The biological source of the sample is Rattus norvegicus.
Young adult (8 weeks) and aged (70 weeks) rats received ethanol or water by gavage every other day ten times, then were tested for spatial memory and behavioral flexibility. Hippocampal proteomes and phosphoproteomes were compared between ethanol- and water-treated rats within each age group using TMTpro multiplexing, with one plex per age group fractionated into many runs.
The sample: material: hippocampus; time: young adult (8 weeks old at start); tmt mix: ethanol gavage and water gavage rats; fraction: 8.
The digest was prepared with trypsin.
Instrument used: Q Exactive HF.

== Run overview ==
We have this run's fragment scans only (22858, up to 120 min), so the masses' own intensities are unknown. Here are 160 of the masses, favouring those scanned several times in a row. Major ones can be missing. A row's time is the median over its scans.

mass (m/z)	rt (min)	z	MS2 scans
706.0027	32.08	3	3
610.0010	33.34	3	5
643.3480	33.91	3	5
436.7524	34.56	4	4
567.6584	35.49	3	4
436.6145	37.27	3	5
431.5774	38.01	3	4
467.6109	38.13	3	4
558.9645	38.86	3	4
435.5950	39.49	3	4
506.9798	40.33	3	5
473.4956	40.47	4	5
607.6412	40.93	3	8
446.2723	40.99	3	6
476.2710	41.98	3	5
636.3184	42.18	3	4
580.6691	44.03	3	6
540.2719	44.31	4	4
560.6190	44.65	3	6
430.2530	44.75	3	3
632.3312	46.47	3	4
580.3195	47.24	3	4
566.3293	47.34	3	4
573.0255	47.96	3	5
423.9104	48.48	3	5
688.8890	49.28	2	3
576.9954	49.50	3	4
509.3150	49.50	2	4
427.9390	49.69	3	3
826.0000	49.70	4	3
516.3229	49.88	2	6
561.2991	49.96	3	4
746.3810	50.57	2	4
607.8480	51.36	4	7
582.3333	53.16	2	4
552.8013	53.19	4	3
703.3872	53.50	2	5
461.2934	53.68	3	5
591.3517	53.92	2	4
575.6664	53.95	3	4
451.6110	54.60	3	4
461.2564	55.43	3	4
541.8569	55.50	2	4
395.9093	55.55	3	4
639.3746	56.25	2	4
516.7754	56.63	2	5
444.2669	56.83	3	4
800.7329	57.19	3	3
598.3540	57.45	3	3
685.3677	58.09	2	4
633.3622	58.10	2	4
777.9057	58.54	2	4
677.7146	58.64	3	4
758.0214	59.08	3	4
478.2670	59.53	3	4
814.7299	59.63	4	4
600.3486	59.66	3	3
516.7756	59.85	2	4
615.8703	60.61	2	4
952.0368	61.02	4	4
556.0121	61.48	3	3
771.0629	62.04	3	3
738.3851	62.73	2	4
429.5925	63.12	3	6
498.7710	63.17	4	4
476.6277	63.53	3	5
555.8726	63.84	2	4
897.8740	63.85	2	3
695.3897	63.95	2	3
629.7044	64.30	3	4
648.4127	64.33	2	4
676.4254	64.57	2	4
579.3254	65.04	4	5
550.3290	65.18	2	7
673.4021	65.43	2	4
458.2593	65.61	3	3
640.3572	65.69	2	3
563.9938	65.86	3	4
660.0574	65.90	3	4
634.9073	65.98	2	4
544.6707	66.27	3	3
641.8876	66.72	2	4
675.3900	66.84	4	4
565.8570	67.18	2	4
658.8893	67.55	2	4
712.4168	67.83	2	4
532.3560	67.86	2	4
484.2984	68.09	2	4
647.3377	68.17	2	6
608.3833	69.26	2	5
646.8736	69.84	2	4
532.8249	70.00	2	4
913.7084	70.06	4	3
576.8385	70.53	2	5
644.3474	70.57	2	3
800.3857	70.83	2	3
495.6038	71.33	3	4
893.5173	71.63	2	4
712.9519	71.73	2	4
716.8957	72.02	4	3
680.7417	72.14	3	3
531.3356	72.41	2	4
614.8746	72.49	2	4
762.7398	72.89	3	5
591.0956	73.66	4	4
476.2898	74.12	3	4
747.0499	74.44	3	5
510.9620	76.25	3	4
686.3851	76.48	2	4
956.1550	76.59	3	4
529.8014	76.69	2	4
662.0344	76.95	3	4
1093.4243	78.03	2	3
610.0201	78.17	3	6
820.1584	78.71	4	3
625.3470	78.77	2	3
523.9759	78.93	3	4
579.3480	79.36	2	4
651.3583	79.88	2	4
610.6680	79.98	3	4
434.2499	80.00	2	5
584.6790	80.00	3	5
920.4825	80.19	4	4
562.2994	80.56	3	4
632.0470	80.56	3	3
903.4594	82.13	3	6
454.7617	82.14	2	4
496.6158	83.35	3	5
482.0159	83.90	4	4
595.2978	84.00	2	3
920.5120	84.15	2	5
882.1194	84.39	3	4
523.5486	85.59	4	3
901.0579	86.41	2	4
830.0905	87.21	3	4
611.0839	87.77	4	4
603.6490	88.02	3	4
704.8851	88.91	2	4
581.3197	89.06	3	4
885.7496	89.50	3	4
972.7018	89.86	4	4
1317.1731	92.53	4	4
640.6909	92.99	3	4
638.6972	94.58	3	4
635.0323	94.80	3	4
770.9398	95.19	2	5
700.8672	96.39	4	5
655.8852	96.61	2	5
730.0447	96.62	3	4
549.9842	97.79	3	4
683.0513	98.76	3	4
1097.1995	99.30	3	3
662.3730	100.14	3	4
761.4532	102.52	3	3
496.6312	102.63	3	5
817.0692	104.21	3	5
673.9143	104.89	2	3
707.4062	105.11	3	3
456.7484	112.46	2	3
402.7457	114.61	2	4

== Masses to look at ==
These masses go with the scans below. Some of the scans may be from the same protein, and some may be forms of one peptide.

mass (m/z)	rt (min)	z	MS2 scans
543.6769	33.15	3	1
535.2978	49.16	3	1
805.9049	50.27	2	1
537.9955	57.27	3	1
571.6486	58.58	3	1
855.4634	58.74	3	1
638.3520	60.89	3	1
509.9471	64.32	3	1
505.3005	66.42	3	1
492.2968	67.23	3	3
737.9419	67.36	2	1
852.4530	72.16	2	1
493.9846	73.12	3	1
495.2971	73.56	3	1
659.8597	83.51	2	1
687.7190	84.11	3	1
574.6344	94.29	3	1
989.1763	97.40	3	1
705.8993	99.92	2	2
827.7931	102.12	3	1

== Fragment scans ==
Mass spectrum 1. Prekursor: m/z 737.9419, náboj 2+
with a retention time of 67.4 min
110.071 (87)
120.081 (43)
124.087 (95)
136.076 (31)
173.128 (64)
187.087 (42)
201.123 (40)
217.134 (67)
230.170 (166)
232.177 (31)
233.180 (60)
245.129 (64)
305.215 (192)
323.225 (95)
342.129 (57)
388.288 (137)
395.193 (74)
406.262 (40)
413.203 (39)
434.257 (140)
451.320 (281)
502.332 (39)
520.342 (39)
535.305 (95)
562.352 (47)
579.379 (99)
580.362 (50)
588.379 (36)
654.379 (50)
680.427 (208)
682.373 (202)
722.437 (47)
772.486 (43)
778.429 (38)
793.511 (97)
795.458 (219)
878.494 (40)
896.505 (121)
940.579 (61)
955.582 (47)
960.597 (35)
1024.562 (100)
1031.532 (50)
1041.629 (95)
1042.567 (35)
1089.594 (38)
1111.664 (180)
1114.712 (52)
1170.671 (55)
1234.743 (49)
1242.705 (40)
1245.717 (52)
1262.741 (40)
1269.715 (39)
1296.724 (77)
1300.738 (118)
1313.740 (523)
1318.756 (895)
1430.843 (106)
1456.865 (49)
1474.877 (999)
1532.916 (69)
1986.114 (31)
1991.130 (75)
Fragment annotation:
y1 +K(+304.21)	451.32
y2 +Q	579.38
y3 +T	680.43
y4 +L	793.51
y5 +F	940.58
y6 +T	1041.63
b1 +(+304.21)-E	434.26
b2 +T	535.31
b3 +F	682.37
b4 +L	795.46
b5 +T	896.51
b6 +Q	1024.56
y2-NH3	562.35
b5-H2O	878.49
a1	406.26
a3	654.38
prec	1474.88
imm F	120.08
whole tag	305.22
ID: (+304.21)-ETFLTQK(+304.21) - confident
Source protein: Nuclear pore complex protein Nup98-Nup96 (Nup98, P49793)

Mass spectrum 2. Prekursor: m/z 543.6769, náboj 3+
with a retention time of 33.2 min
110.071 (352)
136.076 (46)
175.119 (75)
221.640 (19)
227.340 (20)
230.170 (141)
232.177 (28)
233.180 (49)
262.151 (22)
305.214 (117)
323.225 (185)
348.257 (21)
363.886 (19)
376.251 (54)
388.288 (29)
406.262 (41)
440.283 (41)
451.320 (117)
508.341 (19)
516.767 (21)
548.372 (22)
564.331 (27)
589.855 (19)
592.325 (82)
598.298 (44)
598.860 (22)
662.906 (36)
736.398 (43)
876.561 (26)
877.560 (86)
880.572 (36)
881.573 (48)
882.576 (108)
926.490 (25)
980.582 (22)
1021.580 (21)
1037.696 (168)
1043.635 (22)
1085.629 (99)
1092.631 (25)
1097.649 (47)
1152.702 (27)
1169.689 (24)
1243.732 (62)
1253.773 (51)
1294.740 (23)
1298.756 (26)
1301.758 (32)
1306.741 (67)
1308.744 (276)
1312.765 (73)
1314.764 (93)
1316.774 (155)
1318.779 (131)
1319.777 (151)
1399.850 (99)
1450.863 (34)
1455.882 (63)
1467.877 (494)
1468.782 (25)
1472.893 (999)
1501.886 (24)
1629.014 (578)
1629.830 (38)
Fragment annotation: no ion series assigned
ID: unknown

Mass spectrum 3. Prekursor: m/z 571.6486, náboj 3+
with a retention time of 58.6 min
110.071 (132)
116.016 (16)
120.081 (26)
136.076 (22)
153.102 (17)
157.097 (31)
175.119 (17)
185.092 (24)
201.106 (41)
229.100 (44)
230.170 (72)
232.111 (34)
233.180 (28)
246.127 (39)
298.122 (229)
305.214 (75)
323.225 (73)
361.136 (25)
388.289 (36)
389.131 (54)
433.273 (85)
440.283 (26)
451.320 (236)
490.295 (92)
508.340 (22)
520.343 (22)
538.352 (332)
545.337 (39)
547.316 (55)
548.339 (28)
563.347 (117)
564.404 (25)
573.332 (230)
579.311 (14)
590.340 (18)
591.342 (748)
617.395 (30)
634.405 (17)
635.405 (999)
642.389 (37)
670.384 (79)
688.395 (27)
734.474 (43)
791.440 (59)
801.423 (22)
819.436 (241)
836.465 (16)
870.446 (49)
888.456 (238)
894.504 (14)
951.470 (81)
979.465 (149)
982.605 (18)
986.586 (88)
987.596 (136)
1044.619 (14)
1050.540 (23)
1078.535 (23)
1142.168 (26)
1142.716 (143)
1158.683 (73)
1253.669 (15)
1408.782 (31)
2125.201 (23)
Fragment annotation:
y1 +K(+304.21)	451.32
y2 +S	538.35
y3 +P	635.41
y4 +V	734.47
y5 +C(+57.02)	894.50
b1 +(+304.21)-Q	433.27
b2 +G	490.30
b3 +T	591.34
b4 +P	688.40
b5 +M	819.44
b6 +C(+57.02)	979.47
b7 +V	1078.54
y2-H2O	520.34
y3-H2O	617.40
b3-H2O	573.33
b4-H2O	670.38
b5-H2O	801.42
a3	563.35
a5	791.44
a6	951.47
a7	1050.54
internal PS-CO	157.10
internal PS	185.09
internal PM-CO	201.11
internal PM	229.10
internal PMC(+57.02)	389.13
whole tag	305.21
ID: (+304.21)-QGTPMC(+57.02)VPSK(+304.21) - confident
Source protein: Eukaryotic translation initiation factor 5B (Eif5b, B2GUV7)

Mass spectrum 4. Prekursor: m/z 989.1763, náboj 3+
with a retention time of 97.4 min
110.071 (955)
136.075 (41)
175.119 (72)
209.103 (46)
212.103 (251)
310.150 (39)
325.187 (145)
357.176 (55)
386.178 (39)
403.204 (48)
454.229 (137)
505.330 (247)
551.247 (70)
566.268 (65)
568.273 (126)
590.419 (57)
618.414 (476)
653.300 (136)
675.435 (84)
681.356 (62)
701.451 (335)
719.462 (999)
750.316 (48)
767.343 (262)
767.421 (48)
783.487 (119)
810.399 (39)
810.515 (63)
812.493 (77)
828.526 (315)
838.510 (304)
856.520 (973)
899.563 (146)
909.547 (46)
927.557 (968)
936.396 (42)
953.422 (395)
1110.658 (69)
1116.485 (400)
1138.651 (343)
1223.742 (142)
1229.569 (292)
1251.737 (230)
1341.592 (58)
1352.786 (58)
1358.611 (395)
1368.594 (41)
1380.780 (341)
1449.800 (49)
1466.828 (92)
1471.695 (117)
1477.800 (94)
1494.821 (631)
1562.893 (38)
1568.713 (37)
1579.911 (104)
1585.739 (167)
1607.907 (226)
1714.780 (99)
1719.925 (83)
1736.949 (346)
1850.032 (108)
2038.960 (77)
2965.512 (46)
Fragment annotation:
y1 +R	175.12
y3 +NN	403.20
y4 +Y	566.27
y5 +S	653.30
y6 +N	767.34
y7 +W	953.42
y8 +Y	1116.49
y9 +L	1229.57
y10 +E	1358.61
y11 +I	1471.70
y12 +N	1585.74
y13 +E	1714.78
y16 +PNL	2038.96
b2 +(+304.21)-SL	505.33
b3 +I	618.41
b4 +T	719.46
b5 +H	856.52
b6 +A	927.56
b8 +PN	1138.65
b9 +L	1251.74
b10 +E	1380.78
b11 +N	1494.82
b12 +I	1607.91
b13 +E	1736.95
b14 +L	1850.03
y3-NH3	386.18
y6-NH3	750.32
y7-NH3	936.40
y10-NH3	1341.59
y12-NH3	1568.71
b4-H2O	701.45
b5-H2O	838.51
b6-H2O	909.55
b11-NH3	1477.80
b13-NH3	1719.93
a3	590.42
a5	828.53
a6	899.56
a8	1110.66
a9	1223.74
a10	1352.79
a11	1466.83
a12	1579.91
prec	2965.51
internal HA	209.10
internal PN	212.10
internal THA	310.15
internal PNL	325.19
internal NLE	357.18
internal PNLE	454.23
internal PNLEN	568.27
internal PNLENI	681.36
imm H	110.07
imm Y	136.08
ID: (+304.21)-SLITHAPNLENIELYWNSYNNR - confident
Source protein: Protein NDRG2 (Ndrg2, Q8VBU2)

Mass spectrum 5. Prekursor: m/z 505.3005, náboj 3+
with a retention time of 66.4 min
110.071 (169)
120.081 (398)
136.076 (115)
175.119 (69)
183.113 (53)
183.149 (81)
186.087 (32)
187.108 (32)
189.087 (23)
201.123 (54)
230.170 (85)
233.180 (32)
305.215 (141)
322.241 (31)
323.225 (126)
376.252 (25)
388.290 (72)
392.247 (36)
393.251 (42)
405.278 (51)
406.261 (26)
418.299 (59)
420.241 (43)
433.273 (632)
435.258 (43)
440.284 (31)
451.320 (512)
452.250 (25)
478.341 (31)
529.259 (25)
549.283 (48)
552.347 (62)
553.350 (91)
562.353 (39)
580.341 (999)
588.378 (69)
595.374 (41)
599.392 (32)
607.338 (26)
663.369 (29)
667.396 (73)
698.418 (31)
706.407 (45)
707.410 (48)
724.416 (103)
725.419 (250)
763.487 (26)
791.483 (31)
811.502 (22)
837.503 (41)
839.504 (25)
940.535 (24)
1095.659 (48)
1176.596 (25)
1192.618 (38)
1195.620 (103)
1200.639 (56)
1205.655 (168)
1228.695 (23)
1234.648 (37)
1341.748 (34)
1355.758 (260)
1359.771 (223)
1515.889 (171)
Fragment annotation:
y1 +K(+304.21)	451.32
y3 +SE	667.40
y4 +G	724.42
y5 +I	837.50
b1 +(+304.21)-Q	433.27
b2 +F	580.34
y2-H2O	562.35
y4-H2O	706.41
a1	405.28
a2	552.35
imm F	120.08
whole tag	305.22
ID: (+304.21)-QFPIGSEK(+304.21) - confident
Source protein: Thrombospondin type-1 domain-containing protein 7A (Thsd7a, F1MA97)

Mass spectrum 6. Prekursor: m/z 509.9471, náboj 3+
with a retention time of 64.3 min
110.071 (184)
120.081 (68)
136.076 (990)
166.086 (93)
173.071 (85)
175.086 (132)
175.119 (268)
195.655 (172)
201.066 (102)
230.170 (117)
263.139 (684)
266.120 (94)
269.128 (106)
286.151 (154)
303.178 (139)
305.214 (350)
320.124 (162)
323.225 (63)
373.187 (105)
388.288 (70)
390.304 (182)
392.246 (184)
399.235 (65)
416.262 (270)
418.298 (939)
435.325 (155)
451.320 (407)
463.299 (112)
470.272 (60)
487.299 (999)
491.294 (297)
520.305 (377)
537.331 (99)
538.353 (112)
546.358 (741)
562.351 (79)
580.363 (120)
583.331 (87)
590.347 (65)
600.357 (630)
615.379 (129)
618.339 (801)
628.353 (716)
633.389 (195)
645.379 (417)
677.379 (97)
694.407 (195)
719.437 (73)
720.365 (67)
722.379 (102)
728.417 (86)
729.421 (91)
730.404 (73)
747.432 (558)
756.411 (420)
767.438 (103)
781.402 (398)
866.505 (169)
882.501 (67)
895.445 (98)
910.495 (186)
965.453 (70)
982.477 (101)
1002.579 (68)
Fragment annotation:
y1 +R	175.12
y2 +Q	303.18
y3 +L	416.26
y4 +A	487.30
y5 +M	618.34
y6 +Y	781.40
y7 +N	895.45
y8 +S	982.48
b1 +(+304.21)-I	418.30
b2 +Q	546.36
b3 +S	633.39
b4 +N	747.43
b5 +Y	910.50
y2-NH3	286.15
y3-NH3	399.24
y4-NH3	470.27
y8-NH3	965.45
b3-H2O	615.38
b4-H2O	729.42
b4-NH3	730.40
a1	390.30
a4	719.44
a5	882.50
imm Y	136.08
whole tag	305.21
ID: (+304.21)-IQSNYMALQR - confident
Source protein: Brain-enriched guanylate kinase-associated protein (Begain, O88881)

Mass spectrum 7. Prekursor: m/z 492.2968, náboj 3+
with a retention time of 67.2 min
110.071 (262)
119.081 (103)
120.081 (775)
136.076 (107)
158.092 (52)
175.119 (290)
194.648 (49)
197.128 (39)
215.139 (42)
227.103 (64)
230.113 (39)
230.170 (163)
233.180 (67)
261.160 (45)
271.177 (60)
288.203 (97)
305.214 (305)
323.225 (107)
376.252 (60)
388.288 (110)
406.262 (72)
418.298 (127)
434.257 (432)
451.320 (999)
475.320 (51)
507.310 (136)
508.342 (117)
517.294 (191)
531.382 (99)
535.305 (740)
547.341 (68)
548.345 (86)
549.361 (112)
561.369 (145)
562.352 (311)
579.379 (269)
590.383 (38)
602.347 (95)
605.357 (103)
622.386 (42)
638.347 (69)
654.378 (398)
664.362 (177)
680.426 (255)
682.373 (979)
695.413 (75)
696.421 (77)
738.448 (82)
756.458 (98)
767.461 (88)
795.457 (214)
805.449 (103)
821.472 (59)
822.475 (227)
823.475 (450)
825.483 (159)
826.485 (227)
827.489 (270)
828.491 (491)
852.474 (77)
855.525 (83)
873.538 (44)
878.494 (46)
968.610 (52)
Same neutral mass as scan 1, at another charge and at about the same time. Recurring here: scan 1's b1, b2, b3, b4, y1, y2 and y3.
Fragment annotation:
y1 +K(+304.21)	451.32
y2 +Q	579.38
y3 +T	680.43
b1 +(+304.21)-E	434.26
b2 +T	535.31
b3 +F	682.37
b4 +L	795.46
y2-H2O	561.37
y2-NH3	562.35
b2-H2O	517.29
b3-H2O	664.36
b5-H2O	878.49
a1	406.26
a2	507.31
a3	654.38
a4	767.46
internal LT-H2O	197.13
internal LT	215.14
internal TQ	230.11
internal FL	261.16
imm F	120.08
whole tag	305.21
ID: (+304.21)-ETFLTQK(+304.21) - confident
Source protein: Nuclear pore complex protein Nup98-Nup96 (Nup98, P49793)

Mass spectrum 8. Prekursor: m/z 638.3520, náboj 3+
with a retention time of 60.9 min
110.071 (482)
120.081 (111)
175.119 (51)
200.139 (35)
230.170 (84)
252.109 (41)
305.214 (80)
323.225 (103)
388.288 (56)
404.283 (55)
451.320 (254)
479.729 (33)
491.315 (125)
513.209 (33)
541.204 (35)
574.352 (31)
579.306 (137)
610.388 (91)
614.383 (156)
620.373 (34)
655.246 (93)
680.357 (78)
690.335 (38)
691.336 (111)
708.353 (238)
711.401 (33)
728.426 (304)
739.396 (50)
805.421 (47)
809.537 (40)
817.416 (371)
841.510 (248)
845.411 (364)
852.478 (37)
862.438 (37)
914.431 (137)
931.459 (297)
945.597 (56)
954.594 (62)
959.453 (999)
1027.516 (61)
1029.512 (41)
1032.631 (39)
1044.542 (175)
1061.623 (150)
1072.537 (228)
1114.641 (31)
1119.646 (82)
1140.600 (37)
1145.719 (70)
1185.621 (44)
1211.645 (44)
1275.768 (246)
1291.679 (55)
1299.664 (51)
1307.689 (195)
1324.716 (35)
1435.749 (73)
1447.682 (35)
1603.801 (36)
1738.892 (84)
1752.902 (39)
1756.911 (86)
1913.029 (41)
Fragment annotation:
y1 +K(+304.21)	451.32
y2 +Y	614.38
y3 +N	728.43
y4 +I	841.51
y5 +I	954.59
b2 +(+304.21)-Q(-17.03)Y	579.31
b3 +E	708.35
b4 +H	845.41
b5 +N	959.45
b6 +I	1072.54
b7 +I	1185.62
b8 +N	1299.66
y3-NH3	711.40
b3-H2O	690.34
a3	680.36
a4	817.42
a5	931.46
a6	1044.54
prec	1913.03
internal HN	252.11
imm H	110.07
whole tag	305.21
ID: (+304.21)-Q(-17.03)YEHNIINYK(+304.21) - likely
Source protein: Actinin alpha 2 (Actn2, A0A8I6ARF4), if the peptide is right

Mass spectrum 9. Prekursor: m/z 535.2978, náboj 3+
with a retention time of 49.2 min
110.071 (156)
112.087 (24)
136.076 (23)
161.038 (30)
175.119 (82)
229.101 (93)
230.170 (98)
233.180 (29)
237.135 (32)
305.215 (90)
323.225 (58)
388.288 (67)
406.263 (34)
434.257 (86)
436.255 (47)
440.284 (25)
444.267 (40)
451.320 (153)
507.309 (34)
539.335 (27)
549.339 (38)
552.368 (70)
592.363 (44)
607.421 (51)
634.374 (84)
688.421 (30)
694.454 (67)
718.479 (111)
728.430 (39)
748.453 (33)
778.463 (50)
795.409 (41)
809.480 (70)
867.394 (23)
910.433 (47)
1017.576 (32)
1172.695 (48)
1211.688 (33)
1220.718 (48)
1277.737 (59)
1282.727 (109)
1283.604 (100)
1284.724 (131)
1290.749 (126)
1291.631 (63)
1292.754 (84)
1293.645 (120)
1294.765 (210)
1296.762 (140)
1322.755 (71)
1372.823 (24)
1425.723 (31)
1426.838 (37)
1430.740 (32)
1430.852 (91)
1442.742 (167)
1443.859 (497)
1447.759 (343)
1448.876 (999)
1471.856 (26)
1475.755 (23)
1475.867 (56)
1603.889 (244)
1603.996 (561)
Fragment annotation:
y1 +R	175.12
y2 +K(+304.21)	607.42
y3 +S	694.45
y4 +D	809.48
b1 +(+304.21)-M	436.26
b2 +I	549.34
b4 +MD	795.41
b5 +D	910.43
prec	1603.89
imm R-NH3	112.09
whole tag	305.22
ID: (+304.21)-MIMDDSK(+304.21)R - probable
Source protein: Neuropilin-1 (Nrp1, Q9QWJ9)

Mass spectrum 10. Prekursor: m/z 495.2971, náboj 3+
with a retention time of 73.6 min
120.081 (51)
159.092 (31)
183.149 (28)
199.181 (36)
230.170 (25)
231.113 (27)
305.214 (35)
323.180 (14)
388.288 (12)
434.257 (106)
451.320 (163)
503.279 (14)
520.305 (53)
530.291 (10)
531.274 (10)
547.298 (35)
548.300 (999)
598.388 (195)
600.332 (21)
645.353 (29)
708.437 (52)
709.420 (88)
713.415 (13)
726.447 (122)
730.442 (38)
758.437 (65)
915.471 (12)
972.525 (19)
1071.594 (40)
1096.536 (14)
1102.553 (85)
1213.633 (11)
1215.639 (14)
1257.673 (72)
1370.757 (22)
Fragment annotation:
y1 +K(+304.21)	451.32
y2 +F	598.39
y3 +Q	726.45
b1 +(+304.21)-E	434.26
b2 +N	548.30
b3 +P	645.35
b4 +L	758.44
y3-H2O	708.44
y3-NH3	709.42
b2-H2O	530.29
b2-NH3	531.27
a2	520.31
a4	730.44
imm F	120.08
whole tag	305.21
ID: (+304.21)-ENPLQFK(+304.21) - confident
Source protein: Radixin (Rdx, Q5PQK5)

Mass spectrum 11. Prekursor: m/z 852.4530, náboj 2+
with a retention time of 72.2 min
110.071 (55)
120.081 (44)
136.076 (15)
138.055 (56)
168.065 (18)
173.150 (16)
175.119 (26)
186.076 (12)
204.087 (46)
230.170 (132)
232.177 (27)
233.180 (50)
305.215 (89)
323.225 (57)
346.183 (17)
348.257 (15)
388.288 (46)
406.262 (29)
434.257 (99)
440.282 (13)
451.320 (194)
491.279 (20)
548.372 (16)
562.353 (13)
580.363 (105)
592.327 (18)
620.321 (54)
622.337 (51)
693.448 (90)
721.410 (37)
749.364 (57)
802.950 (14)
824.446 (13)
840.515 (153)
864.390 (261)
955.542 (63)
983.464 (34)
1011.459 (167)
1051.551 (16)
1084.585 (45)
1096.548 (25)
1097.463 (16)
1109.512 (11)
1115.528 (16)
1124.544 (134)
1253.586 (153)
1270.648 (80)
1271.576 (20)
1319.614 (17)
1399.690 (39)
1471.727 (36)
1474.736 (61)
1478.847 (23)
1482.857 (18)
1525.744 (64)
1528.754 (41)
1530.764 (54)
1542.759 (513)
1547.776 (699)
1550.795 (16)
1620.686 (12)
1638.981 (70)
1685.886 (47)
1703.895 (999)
Fragment annotation:
y1 +K(+304.21)	451.32
y2 +E	580.36
y3 +L	693.45
y4 +F	840.52
y5 +D	955.54
y6 +E	1084.59
y8 +GE	1270.65
b1 +(+304.21)-E	434.26
b2 +G	491.28
b3 +E	620.32
b4 +E	749.36
b5 +D	864.39
b6 +F	1011.46
b7 +L	1124.54
b8 +E	1253.59
y2-H2O	562.35
a1	406.26
a3	592.33
a6	983.46
a7	1096.55
prec	1703.90
imm F	120.08
whole tag	305.22
ID: (+304.21)-EGEEDFLEK(+304.21) - confident
Source protein: Methionine synthase (Mtr, Q9Z2Q4)

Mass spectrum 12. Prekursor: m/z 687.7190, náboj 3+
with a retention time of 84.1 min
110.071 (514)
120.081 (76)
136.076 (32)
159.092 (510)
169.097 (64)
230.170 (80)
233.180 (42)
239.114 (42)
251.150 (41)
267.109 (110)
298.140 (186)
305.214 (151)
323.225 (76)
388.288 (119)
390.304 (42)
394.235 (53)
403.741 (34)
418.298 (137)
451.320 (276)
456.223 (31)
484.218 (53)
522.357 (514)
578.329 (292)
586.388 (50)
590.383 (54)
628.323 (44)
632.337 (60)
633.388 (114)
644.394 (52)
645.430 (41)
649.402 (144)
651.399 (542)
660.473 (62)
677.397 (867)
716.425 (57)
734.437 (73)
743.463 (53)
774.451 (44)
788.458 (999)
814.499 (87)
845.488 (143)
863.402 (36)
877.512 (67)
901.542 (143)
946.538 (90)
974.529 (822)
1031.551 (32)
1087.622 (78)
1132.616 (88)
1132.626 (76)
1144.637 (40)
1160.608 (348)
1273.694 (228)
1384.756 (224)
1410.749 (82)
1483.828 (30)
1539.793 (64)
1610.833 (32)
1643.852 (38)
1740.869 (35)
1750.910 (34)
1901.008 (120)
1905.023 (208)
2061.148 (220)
Fragment annotation:
y1 +K(+304.21)	451.32
y2 +A	522.36
y3 +E	651.40
y4 +H	788.46
y5 +I	901.54
y6 +W	1087.62
y9 +PAE	1384.76
y10 +V	1483.83
y11 +C(+57.02)	1643.85
b1 +(+304.21)-L	418.30
b2 +C(+57.02)	578.33
b3 +V	677.40
b4 +P	774.45
b5 +A	845.49
b6 +E	974.53
b7 +W	1160.61
b8 +I	1273.69
b9 +H	1410.75
b10 +E	1539.79
b11 +A	1610.83
y3-H2O	633.39
a1	390.30
a3	649.40
a6	946.54
a7	1132.62
prec	2061.15
internal PA	169.10
internal HE-CO	239.11
internal IH	251.15
internal HE	267.11
internal PAE	298.14
internal PAEW	484.22
imm H	110.07
imm W	159.09
whole tag	305.21
ID: (+304.21)-LC(+57.02)VPAEWIHEAK(+304.21) - confident
Source protein: Nuclear pore complex protein Nup98-Nup96 (Nup98, P49793)

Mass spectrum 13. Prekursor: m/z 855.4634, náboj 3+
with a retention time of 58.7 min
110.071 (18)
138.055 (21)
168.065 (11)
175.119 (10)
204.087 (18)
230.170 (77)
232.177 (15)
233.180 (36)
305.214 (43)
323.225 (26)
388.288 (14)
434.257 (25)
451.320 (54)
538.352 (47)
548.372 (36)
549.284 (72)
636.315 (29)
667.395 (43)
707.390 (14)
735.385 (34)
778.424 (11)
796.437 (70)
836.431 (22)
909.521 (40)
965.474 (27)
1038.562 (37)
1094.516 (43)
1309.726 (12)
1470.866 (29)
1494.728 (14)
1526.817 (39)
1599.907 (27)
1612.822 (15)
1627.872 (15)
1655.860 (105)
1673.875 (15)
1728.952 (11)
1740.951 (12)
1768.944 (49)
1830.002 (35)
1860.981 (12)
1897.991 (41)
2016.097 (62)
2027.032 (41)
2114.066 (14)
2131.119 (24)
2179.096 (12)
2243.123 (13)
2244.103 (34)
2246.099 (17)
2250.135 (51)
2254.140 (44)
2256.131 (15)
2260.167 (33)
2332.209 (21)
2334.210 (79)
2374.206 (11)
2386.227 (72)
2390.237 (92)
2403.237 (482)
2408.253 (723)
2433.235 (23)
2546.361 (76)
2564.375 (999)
Fragment annotation:
y1 +K(+304.21)	451.32
y2 +S	538.35
y3 +E	667.40
y4 +E	796.44
y5 +I	909.52
y6 +E	1038.56
y7 +K(+304.21)	1470.87
y8 +E	1599.91
y9 +E	1728.95
y10 +T	1830.00
y12 +SV	2016.10
y13 +D	2131.12
b1 +(+304.21)-E	434.26
b2 +D	549.28
b3 +S	636.32
b4 +V	735.39
b5 +T	836.43
b6 +E	965.47
b7 +E	1094.52
b8 +K(+304.21)	1526.82
b9 +E	1655.86
b10 +I	1768.94
b11 +E	1897.99
b12 +E	2027.03
b13 +S	2114.07
y4-H2O	778.42
a4	707.39
a9	1627.87
a10	1740.95
prec	2564.38
whole tag	305.21
ID: (+304.21)-EDSVTEEK(+304.21)EIEESK(+304.21) - confident
Source protein: Zinc finger FYVE domain-containing protein (Zfyve9, A6JYW0)

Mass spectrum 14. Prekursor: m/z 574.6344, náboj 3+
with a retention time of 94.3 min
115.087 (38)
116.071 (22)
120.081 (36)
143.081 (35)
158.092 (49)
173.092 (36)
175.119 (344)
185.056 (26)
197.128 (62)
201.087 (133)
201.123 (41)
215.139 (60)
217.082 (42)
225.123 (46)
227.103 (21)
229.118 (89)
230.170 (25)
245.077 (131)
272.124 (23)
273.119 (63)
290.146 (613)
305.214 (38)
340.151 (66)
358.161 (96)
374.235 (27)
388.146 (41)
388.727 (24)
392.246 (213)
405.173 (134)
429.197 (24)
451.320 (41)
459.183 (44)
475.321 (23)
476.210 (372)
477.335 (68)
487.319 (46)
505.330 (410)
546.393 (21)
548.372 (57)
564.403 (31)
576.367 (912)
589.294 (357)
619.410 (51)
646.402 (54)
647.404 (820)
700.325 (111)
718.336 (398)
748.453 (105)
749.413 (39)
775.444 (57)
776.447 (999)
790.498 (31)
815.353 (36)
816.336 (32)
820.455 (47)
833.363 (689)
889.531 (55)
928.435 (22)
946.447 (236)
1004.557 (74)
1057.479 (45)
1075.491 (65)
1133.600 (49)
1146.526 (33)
Fragment annotation:
y1 +R	175.12
y2 +D	290.15
y3 +D	405.17
y4 +A	476.21
y5 +L	589.29
y6 +E	718.34
y7 +D	833.36
y8 +L	946.45
y9 +E	1075.49
y10 +A	1146.53
b1 +(+304.21)-S	392.25
b2 +I	505.33
b3 +A	576.37
b4 +A	647.40
b5 +E	776.45
b6 +L	889.53
b7 +D	1004.56
b8 +E	1133.60
y1-NH3	158.09
y2-NH3	273.12
y3-NH3	388.15
y4-NH3	459.18
y6-H2O	700.33
y7-H2O	815.35
y7-NH3	816.34
y8-H2O	928.44
y9-H2O	1057.48
b2-H2O	487.32
a2	477.34
a3	548.37
a4	619.41
a5	748.45
internal AA-CO	115.09
internal AA	143.08
internal AE-CO	173.09
internal AE	201.09
internal LD-CO	201.12
internal DE-CO	217.08
internal LD	229.12
internal DE	245.08
internal AAE	272.12
internal ELD-H2O	340.15
internal ELD	358.16
internal AELD	429.20
whole tag	305.21
ID: (+304.21)-SIAAELDELADDR - confident
Source protein: Syntaxin 16 (Stx16, D3Z9R7)

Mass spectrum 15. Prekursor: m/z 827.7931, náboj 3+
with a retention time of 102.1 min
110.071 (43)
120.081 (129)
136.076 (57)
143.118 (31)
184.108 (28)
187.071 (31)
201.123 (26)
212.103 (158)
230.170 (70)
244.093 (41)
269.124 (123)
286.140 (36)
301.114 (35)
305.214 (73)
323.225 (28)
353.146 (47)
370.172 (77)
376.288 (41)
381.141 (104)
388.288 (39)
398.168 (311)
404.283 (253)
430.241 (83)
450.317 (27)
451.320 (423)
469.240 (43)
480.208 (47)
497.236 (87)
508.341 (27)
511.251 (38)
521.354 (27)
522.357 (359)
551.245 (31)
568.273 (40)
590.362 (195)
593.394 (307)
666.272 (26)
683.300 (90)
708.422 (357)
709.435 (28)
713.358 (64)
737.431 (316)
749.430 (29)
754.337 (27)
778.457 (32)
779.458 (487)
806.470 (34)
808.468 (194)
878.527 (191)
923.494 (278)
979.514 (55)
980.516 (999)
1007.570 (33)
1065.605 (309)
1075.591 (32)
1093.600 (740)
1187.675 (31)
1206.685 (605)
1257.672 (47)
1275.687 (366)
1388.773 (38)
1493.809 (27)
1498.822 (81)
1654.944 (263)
Fragment annotation:
y1 +K(+304.21)	451.32
y2 +A	522.36
y3 +A	593.39
y4 +D	708.42
y5 +A	779.46
y6 +V	878.53
y7 +E	1007.57
y10 +PNG	1275.69
y11 +L	1388.77
b1 +(+304.21)-V	404.28
b2 +W	590.36
b3 +F	737.43
b4 +A	808.47
b5 +D	923.49
b6 +G	980.52
b7 +I	1093.60
b8 +L	1206.69
y10-H2O	1257.67
b7-H2O	1075.59
a1	376.29
a3	709.44
a7	1065.61
internal PN-CO	184.11
internal AD	187.07
internal PN	212.10
internal ADG	244.09
internal PNG	269.12
internal DGI	286.14
internal NGE	301.11
internal PNGE	398.17
internal PNGEV	497.24
internal PNGEVA	568.27
imm F	120.08
whole tag	305.21
ID: (+304.21)-VWFADGILPNGEVADAAK(+304.21) - confident
Source protein: Zinc finger FYVE domain-containing protein (Zfyve9, A6JYW0)

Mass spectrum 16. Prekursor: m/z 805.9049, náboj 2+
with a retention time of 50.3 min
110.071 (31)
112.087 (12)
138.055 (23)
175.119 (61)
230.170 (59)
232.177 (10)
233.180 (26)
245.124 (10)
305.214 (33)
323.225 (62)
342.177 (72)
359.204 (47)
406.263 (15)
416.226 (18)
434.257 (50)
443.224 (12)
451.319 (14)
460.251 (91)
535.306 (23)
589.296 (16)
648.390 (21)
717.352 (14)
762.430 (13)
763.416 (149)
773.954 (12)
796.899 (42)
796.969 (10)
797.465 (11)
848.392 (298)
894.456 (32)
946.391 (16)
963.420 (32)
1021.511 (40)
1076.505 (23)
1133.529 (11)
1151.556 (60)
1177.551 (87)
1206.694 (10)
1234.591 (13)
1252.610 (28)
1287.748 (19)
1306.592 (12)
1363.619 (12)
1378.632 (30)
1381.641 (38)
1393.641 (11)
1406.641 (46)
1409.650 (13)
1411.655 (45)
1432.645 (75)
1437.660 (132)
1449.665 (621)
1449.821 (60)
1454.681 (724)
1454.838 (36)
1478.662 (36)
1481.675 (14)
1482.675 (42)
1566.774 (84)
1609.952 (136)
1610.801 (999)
Fragment annotation:
y1 +R	175.12
y3 +PS	359.20
y4 +T	460.25
y5 +E	589.30
y6 +Q	717.35
y7 +M	848.39
y8 +D	963.42
y9 +L	1076.51
y10 +T	1177.55
b1 +(+304.21)-E	434.26
b2 +T	535.31
b3 +L	648.39
b4 +D	763.42
b5 +M	894.46
b7 +QE	1151.56
b8 +T	1252.61
y2-NH3	245.12
y3-NH3	342.18
y4-NH3	443.22
y8-NH3	946.39
b8-H2O	1234.59
a1	406.26
prec-H2O^2	796.90
prec	1610.80
imm R-NH3	112.09
whole tag	305.21
ID: (+304.21)-ETLDMQETPSR - confident
Source protein: Sphingosine 1-phosphate receptor 2 (S1pr2, P47752)

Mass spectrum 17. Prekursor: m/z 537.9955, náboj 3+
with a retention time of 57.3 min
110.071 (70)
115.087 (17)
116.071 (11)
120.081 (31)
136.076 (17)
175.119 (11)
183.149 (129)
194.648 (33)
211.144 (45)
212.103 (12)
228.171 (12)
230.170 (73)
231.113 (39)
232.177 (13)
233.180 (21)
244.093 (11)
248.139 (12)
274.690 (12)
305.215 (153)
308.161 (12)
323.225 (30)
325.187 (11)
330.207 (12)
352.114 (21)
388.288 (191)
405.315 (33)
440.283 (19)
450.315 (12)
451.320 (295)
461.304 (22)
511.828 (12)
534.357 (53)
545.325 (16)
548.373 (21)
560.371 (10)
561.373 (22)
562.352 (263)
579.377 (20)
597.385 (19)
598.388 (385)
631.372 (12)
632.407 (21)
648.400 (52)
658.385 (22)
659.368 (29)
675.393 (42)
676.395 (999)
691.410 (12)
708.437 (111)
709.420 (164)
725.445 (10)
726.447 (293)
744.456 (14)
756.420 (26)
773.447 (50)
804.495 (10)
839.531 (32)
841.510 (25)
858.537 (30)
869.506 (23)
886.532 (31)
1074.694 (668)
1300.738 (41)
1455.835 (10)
Against scan 10, the neutral mass is about 128.10 Da heavier. Recurring here: scan 10's y1, y2 and y3. Moved by the same mass: scan 10's b1 to 562.35 (b2 here), b2 to 676.40 (b3 here), b3 to 773.45 (b4 here), b4 to 886.53 (b5 here).
Fragment annotation:
y1 +K(+304.21)	451.32
y2 +F	598.39
y3 +Q	726.45
y4 +L	839.53
b2 +(+304.21)-KE	562.35
b3 +N	676.40
b4 +P	773.45
b5 +L	886.53
y3-H2O	708.44
y3-NH3	709.42
b2-NH3	545.33
b3-H2O	658.39
b3-NH3	659.37
b4-NH3	756.42
b5-NH3	869.51
a1	405.32
a2	534.36
a3	648.40
a5	858.54
internal PL-CO	183.15
internal PL	211.14
internal NP	212.10
internal EN	244.09
internal NPL	325.19
imm F	120.08
whole tag	305.22
ID: (+304.21)-KENPLQFK(+304.21) - possible; K(+304.21)ENPLQFK(+304.21) - unlikely
The doubt is over which residue is modified.
Source protein: Radixin (Rdx, Q5PQK5)

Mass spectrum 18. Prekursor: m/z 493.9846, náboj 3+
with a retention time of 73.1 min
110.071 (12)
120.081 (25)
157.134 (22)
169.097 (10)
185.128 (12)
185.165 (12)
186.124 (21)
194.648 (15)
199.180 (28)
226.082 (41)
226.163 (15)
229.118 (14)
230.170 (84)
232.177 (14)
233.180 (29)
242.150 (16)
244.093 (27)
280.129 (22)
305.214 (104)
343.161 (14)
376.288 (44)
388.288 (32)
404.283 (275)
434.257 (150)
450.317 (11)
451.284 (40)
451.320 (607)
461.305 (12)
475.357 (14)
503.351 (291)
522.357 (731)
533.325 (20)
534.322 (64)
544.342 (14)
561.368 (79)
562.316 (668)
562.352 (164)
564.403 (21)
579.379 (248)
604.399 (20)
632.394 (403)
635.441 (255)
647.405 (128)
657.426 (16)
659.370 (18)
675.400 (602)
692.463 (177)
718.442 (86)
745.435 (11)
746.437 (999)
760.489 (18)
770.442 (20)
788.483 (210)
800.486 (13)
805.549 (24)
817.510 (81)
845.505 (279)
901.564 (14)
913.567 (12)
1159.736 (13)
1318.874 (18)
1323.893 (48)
Fragment annotation:
y1 +K(+304.21)	451.32
y1^2	226.16
y2 +Q	579.38
y3 +L	692.46
y4 +L	805.55
b1 +(+304.21)-E	434.26
b2 +Q	562.32
b3 +I	675.40
b4 +L	788.48
b5 +L	901.56
y2-H2O	561.37
y2-NH3	562.35
a2	534.32
a3	647.41
a4	760.49
internal QI	242.15
whole tag	305.21
ID: (+304.21)-EQILLQK(+304.21) - confident
Source protein: Actinin alpha 2 (Actn2, A0A8I6ARF4)

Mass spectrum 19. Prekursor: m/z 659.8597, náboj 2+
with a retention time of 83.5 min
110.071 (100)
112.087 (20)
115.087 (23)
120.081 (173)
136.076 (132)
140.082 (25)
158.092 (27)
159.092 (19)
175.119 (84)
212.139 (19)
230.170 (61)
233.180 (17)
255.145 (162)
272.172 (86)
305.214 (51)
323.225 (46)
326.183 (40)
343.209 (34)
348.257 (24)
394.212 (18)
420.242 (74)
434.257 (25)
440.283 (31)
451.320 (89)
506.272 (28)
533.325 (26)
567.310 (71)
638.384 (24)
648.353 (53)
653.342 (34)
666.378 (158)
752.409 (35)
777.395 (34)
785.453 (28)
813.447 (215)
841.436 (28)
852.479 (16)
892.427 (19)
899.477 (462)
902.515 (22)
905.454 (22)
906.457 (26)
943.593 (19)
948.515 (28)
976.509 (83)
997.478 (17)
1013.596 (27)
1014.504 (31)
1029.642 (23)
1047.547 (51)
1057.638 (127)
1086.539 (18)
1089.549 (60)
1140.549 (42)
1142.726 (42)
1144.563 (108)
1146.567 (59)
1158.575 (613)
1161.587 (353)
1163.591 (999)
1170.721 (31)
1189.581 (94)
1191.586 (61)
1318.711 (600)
Fragment annotation:
y1 +R	175.12
y2 +P	272.17
y3 +A	343.21
y4 +Y	506.27
y5 +F	653.34
y6 +V	752.41
y7 +F	899.48
b1 +(+304.21)-D	420.24
b2 +F	567.31
b3 +V	666.38
b4 +F	813.45
b5 +Y	976.51
b6 +A	1047.55
y1-NH3	158.09
y2-NH3	255.15
y3-NH3	326.18
a3	638.38
a4	785.45
a5	948.52
prec	1318.71
internal FVF	394.21
imm R-NH3	112.09
imm F	120.08
imm Y	136.08
whole tag	305.21
ID: (+304.21)-DFVFYAPR - confident
Source protein: Radixin (Rdx, Q5PQK5) (or a close relative)

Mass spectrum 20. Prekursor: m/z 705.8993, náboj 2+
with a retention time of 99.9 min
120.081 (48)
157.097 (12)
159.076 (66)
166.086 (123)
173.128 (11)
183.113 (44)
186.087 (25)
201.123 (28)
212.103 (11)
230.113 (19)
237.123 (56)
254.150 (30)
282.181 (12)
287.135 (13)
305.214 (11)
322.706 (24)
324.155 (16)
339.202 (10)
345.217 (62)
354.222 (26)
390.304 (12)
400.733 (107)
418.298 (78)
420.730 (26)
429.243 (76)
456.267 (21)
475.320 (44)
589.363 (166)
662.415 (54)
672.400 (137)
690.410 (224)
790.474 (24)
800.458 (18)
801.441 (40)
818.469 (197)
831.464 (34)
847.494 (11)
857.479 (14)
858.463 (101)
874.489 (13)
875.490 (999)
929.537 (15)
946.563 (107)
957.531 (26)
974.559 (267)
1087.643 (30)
Fragment annotation:
y1 +F	166.09
y2 +A	237.12
y3 +S	324.16
b1 +(+304.21)-L	418.30
b2 +G	475.32
b3 +N	589.36
b4 +T	690.41
b5 +Q	818.47
b6 +G	875.49
b7 +V	974.56
b8 +I	1087.64
b4-H2O	672.40
b5-H2O	800.46
b5-NH3	801.44
b6-H2O	857.48
b6-NH3	858.46
b7-NH3	957.53
a1	390.30
a4	662.42
a5	790.47
a6	847.49
a7	946.56
internal GV	157.10
internal SA	159.08
internal IS-CO	173.13
internal IS-H2O	183.11
internal QG	186.09
internal IS	201.12
internal TQ-H2O	212.10
internal TQ	230.11
internal TQG	287.14
imm F	120.08
whole tag	305.21
ID: (+304.21)-LGNTQGVISAF - confident
Source protein: ATP synthase peripheral stalk subunit OSCP, mitochondrial (Atp5po, Q06647)

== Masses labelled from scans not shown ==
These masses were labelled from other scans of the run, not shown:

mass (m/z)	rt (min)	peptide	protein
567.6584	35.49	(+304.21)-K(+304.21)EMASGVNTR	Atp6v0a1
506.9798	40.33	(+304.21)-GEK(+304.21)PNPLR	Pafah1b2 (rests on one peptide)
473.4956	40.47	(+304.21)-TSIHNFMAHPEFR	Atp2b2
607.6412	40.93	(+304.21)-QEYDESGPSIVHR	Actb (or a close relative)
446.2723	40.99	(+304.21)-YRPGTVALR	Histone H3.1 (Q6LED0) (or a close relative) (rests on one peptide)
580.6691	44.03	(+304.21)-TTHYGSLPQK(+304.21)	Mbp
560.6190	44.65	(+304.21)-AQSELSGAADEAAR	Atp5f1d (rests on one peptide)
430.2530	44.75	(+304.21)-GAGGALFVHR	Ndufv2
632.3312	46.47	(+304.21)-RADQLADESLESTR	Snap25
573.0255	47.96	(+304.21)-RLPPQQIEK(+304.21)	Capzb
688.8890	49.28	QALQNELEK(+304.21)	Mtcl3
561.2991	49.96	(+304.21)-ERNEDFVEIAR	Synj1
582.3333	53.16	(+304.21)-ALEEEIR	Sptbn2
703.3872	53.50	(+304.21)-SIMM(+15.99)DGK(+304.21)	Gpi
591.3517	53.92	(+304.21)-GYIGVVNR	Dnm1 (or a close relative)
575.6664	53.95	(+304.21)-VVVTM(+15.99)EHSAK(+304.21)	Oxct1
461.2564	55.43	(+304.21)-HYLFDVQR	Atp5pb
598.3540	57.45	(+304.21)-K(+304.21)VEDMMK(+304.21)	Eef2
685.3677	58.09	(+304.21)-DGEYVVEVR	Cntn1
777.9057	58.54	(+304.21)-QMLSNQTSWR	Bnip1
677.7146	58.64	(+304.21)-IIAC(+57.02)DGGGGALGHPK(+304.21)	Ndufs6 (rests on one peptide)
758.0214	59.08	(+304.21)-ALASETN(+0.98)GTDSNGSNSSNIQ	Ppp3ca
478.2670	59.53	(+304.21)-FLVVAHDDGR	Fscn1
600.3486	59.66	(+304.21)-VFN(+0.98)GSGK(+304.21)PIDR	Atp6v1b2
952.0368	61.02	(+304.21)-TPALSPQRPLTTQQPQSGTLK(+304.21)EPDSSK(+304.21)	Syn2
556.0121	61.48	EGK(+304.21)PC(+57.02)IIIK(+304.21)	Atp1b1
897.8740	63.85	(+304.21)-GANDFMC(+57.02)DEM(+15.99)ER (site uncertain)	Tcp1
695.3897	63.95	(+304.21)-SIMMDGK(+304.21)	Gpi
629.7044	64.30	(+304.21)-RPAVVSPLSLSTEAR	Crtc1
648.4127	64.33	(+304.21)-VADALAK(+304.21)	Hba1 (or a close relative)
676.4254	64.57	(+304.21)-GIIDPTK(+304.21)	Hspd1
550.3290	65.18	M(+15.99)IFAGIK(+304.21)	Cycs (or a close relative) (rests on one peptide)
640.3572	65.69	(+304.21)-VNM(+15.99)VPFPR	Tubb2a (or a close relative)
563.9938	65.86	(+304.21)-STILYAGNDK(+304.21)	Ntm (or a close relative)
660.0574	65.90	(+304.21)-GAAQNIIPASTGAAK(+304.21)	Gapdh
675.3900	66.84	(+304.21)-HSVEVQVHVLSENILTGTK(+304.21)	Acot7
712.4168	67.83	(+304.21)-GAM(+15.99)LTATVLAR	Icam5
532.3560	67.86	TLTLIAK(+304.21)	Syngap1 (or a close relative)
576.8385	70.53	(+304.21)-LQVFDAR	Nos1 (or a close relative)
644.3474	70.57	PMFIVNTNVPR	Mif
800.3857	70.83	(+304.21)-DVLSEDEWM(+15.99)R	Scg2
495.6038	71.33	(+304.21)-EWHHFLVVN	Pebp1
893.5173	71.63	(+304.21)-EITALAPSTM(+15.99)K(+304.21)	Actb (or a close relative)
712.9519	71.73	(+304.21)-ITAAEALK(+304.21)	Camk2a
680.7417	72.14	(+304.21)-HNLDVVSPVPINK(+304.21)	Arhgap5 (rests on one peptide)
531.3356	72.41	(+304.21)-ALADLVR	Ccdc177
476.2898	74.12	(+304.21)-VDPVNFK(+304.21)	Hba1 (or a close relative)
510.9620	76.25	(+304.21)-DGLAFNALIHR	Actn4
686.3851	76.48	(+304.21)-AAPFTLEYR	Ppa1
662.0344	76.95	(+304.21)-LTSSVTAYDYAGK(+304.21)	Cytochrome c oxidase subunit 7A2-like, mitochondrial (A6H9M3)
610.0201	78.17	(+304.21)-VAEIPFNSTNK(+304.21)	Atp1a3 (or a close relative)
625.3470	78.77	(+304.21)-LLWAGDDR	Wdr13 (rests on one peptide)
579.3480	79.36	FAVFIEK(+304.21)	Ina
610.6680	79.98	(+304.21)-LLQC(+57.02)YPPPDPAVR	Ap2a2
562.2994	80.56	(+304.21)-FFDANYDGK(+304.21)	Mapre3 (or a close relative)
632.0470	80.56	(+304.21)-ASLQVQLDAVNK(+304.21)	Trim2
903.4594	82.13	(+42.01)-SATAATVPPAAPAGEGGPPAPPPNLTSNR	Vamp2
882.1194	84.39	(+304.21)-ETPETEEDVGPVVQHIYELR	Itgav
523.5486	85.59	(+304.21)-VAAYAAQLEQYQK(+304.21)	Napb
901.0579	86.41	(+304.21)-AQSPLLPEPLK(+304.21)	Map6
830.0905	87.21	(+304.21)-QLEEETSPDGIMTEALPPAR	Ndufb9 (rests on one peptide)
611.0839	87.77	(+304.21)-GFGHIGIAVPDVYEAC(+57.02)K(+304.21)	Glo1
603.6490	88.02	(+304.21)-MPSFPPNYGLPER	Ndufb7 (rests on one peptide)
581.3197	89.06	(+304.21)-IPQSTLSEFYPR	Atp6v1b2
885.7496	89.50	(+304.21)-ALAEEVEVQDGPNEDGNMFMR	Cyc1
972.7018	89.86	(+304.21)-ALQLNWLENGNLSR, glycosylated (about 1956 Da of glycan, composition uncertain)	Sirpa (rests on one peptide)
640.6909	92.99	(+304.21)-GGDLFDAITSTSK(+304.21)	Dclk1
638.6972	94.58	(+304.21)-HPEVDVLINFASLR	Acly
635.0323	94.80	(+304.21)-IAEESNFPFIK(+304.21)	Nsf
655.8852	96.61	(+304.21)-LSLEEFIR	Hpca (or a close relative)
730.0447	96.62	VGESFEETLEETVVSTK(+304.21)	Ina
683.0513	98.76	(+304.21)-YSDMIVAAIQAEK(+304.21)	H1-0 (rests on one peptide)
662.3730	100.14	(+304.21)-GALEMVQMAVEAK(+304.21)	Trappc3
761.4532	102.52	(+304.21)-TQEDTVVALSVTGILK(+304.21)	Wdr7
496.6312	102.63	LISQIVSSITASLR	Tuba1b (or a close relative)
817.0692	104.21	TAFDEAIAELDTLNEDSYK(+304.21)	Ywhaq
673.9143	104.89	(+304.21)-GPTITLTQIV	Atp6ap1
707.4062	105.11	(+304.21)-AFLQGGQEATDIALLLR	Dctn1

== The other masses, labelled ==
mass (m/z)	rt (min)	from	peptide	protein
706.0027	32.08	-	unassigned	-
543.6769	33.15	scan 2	unassigned	-
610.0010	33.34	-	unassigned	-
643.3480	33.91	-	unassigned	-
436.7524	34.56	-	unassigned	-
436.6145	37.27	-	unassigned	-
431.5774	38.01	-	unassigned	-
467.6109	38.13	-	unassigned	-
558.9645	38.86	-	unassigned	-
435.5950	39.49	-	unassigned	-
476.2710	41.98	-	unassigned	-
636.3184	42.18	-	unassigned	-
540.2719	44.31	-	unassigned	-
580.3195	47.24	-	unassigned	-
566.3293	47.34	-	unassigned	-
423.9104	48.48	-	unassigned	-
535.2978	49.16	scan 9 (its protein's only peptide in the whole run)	(+304.21)-MIMDDSK(+304.21)R	Nrp1 (rests on one peptide)
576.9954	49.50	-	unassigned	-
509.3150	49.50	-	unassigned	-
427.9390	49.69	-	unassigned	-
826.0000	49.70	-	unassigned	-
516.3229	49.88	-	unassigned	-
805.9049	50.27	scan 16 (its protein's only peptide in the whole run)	(+304.21)-ETLDMQETPSR	S1pr2 (rests on one peptide)
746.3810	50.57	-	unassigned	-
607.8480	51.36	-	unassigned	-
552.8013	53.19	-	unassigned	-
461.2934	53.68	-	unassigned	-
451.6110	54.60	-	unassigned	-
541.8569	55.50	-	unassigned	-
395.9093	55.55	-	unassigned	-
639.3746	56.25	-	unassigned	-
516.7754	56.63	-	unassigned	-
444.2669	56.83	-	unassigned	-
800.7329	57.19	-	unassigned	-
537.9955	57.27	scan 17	(+304.21)-KENPLQFK(+304.21) (site uncertain)	Rdx
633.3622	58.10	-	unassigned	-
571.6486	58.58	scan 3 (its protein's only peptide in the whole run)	(+304.21)-QGTPMC(+57.02)VPSK(+304.21)	Eif5b (rests on one peptide)
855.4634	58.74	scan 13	(+304.21)-EDSVTEEK(+304.21)EIEESK(+304.21)	Zfyve9
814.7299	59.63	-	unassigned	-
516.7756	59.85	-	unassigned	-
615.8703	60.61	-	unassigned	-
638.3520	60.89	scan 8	(+304.21)-Q(-17.03)YEHNIINYK(+304.21) (uncertain)	Actn2, if the peptide is right
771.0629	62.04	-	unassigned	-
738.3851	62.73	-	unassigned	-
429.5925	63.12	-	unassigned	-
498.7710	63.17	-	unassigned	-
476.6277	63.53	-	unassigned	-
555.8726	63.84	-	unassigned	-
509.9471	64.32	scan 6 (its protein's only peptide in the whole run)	(+304.21)-IQSNYMALQR	Begain (rests on one peptide)
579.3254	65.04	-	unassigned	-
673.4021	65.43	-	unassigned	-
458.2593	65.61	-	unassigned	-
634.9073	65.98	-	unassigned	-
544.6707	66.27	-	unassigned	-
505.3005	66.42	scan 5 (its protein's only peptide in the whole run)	(+304.21)-QFPIGSEK(+304.21)	Thsd7a (rests on one peptide)
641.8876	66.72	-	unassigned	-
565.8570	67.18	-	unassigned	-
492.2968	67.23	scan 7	(+304.21)-ETFLTQK(+304.21)	Nup98
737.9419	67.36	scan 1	(+304.21)-ETFLTQK(+304.21)	Nup98
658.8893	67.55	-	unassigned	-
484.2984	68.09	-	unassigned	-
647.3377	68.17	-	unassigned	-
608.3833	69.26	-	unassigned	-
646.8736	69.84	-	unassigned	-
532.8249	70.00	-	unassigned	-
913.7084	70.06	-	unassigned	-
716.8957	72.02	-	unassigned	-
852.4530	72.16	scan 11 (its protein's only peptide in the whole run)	(+304.21)-EGEEDFLEK(+304.21)	Mtr (rests on one peptide)
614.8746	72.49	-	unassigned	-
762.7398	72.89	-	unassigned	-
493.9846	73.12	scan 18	(+304.21)-EQILLQK(+304.21)	Actn2
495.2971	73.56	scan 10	(+304.21)-ENPLQFK(+304.21)	Rdx
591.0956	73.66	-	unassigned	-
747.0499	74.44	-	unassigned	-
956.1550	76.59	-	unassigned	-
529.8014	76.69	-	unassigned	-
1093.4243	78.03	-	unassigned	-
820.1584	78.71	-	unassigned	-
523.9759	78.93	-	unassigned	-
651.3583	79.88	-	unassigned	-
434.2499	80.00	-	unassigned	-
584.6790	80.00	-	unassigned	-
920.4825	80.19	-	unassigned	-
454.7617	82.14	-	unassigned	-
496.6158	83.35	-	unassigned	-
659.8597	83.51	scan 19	(+304.21)-DFVFYAPR	Rdx (or a close relative)
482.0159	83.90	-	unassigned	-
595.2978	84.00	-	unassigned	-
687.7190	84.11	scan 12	(+304.21)-LC(+57.02)VPAEWIHEAK(+304.21)	Nup98
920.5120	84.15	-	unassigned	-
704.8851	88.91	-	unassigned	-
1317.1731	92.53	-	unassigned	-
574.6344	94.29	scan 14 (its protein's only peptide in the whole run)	(+304.21)-SIAAELDELADDR	Stx16 (rests on one peptide)
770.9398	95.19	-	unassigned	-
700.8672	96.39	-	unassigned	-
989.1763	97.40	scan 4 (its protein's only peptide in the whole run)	(+304.21)-SLITHAPNLENIELYWNSYNNR	Ndrg2 (rests on one peptide)
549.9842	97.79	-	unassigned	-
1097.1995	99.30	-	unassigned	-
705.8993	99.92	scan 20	(+304.21)-LGNTQGVISAF	Atp5po
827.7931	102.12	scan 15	(+304.21)-VWFADGILPNGEVADAAK(+304.21)	Zfyve9
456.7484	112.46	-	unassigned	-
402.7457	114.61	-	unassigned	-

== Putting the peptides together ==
- Scans 1, 7 and 12: 2 peptides of Nuclear pore complex protein Nup98-Nup96 (Nup98, P49793). These scans cover residues 1601-1619 of its 1816 residues.
- Scans 10, 17 and 19: 3 peptides of Radixin (Rdx, Q5PQK5). These scans cover residues 113-120 and 307-314 of its 645 residues. 1 of the peptides could also come from a close relative.
- Scans 13 and 15: 2 peptides of Zinc finger FYVE domain-containing protein (Zfyve9, A6JYW0). These scans cover residues 473-486 and 801-818 of its 1398 residues.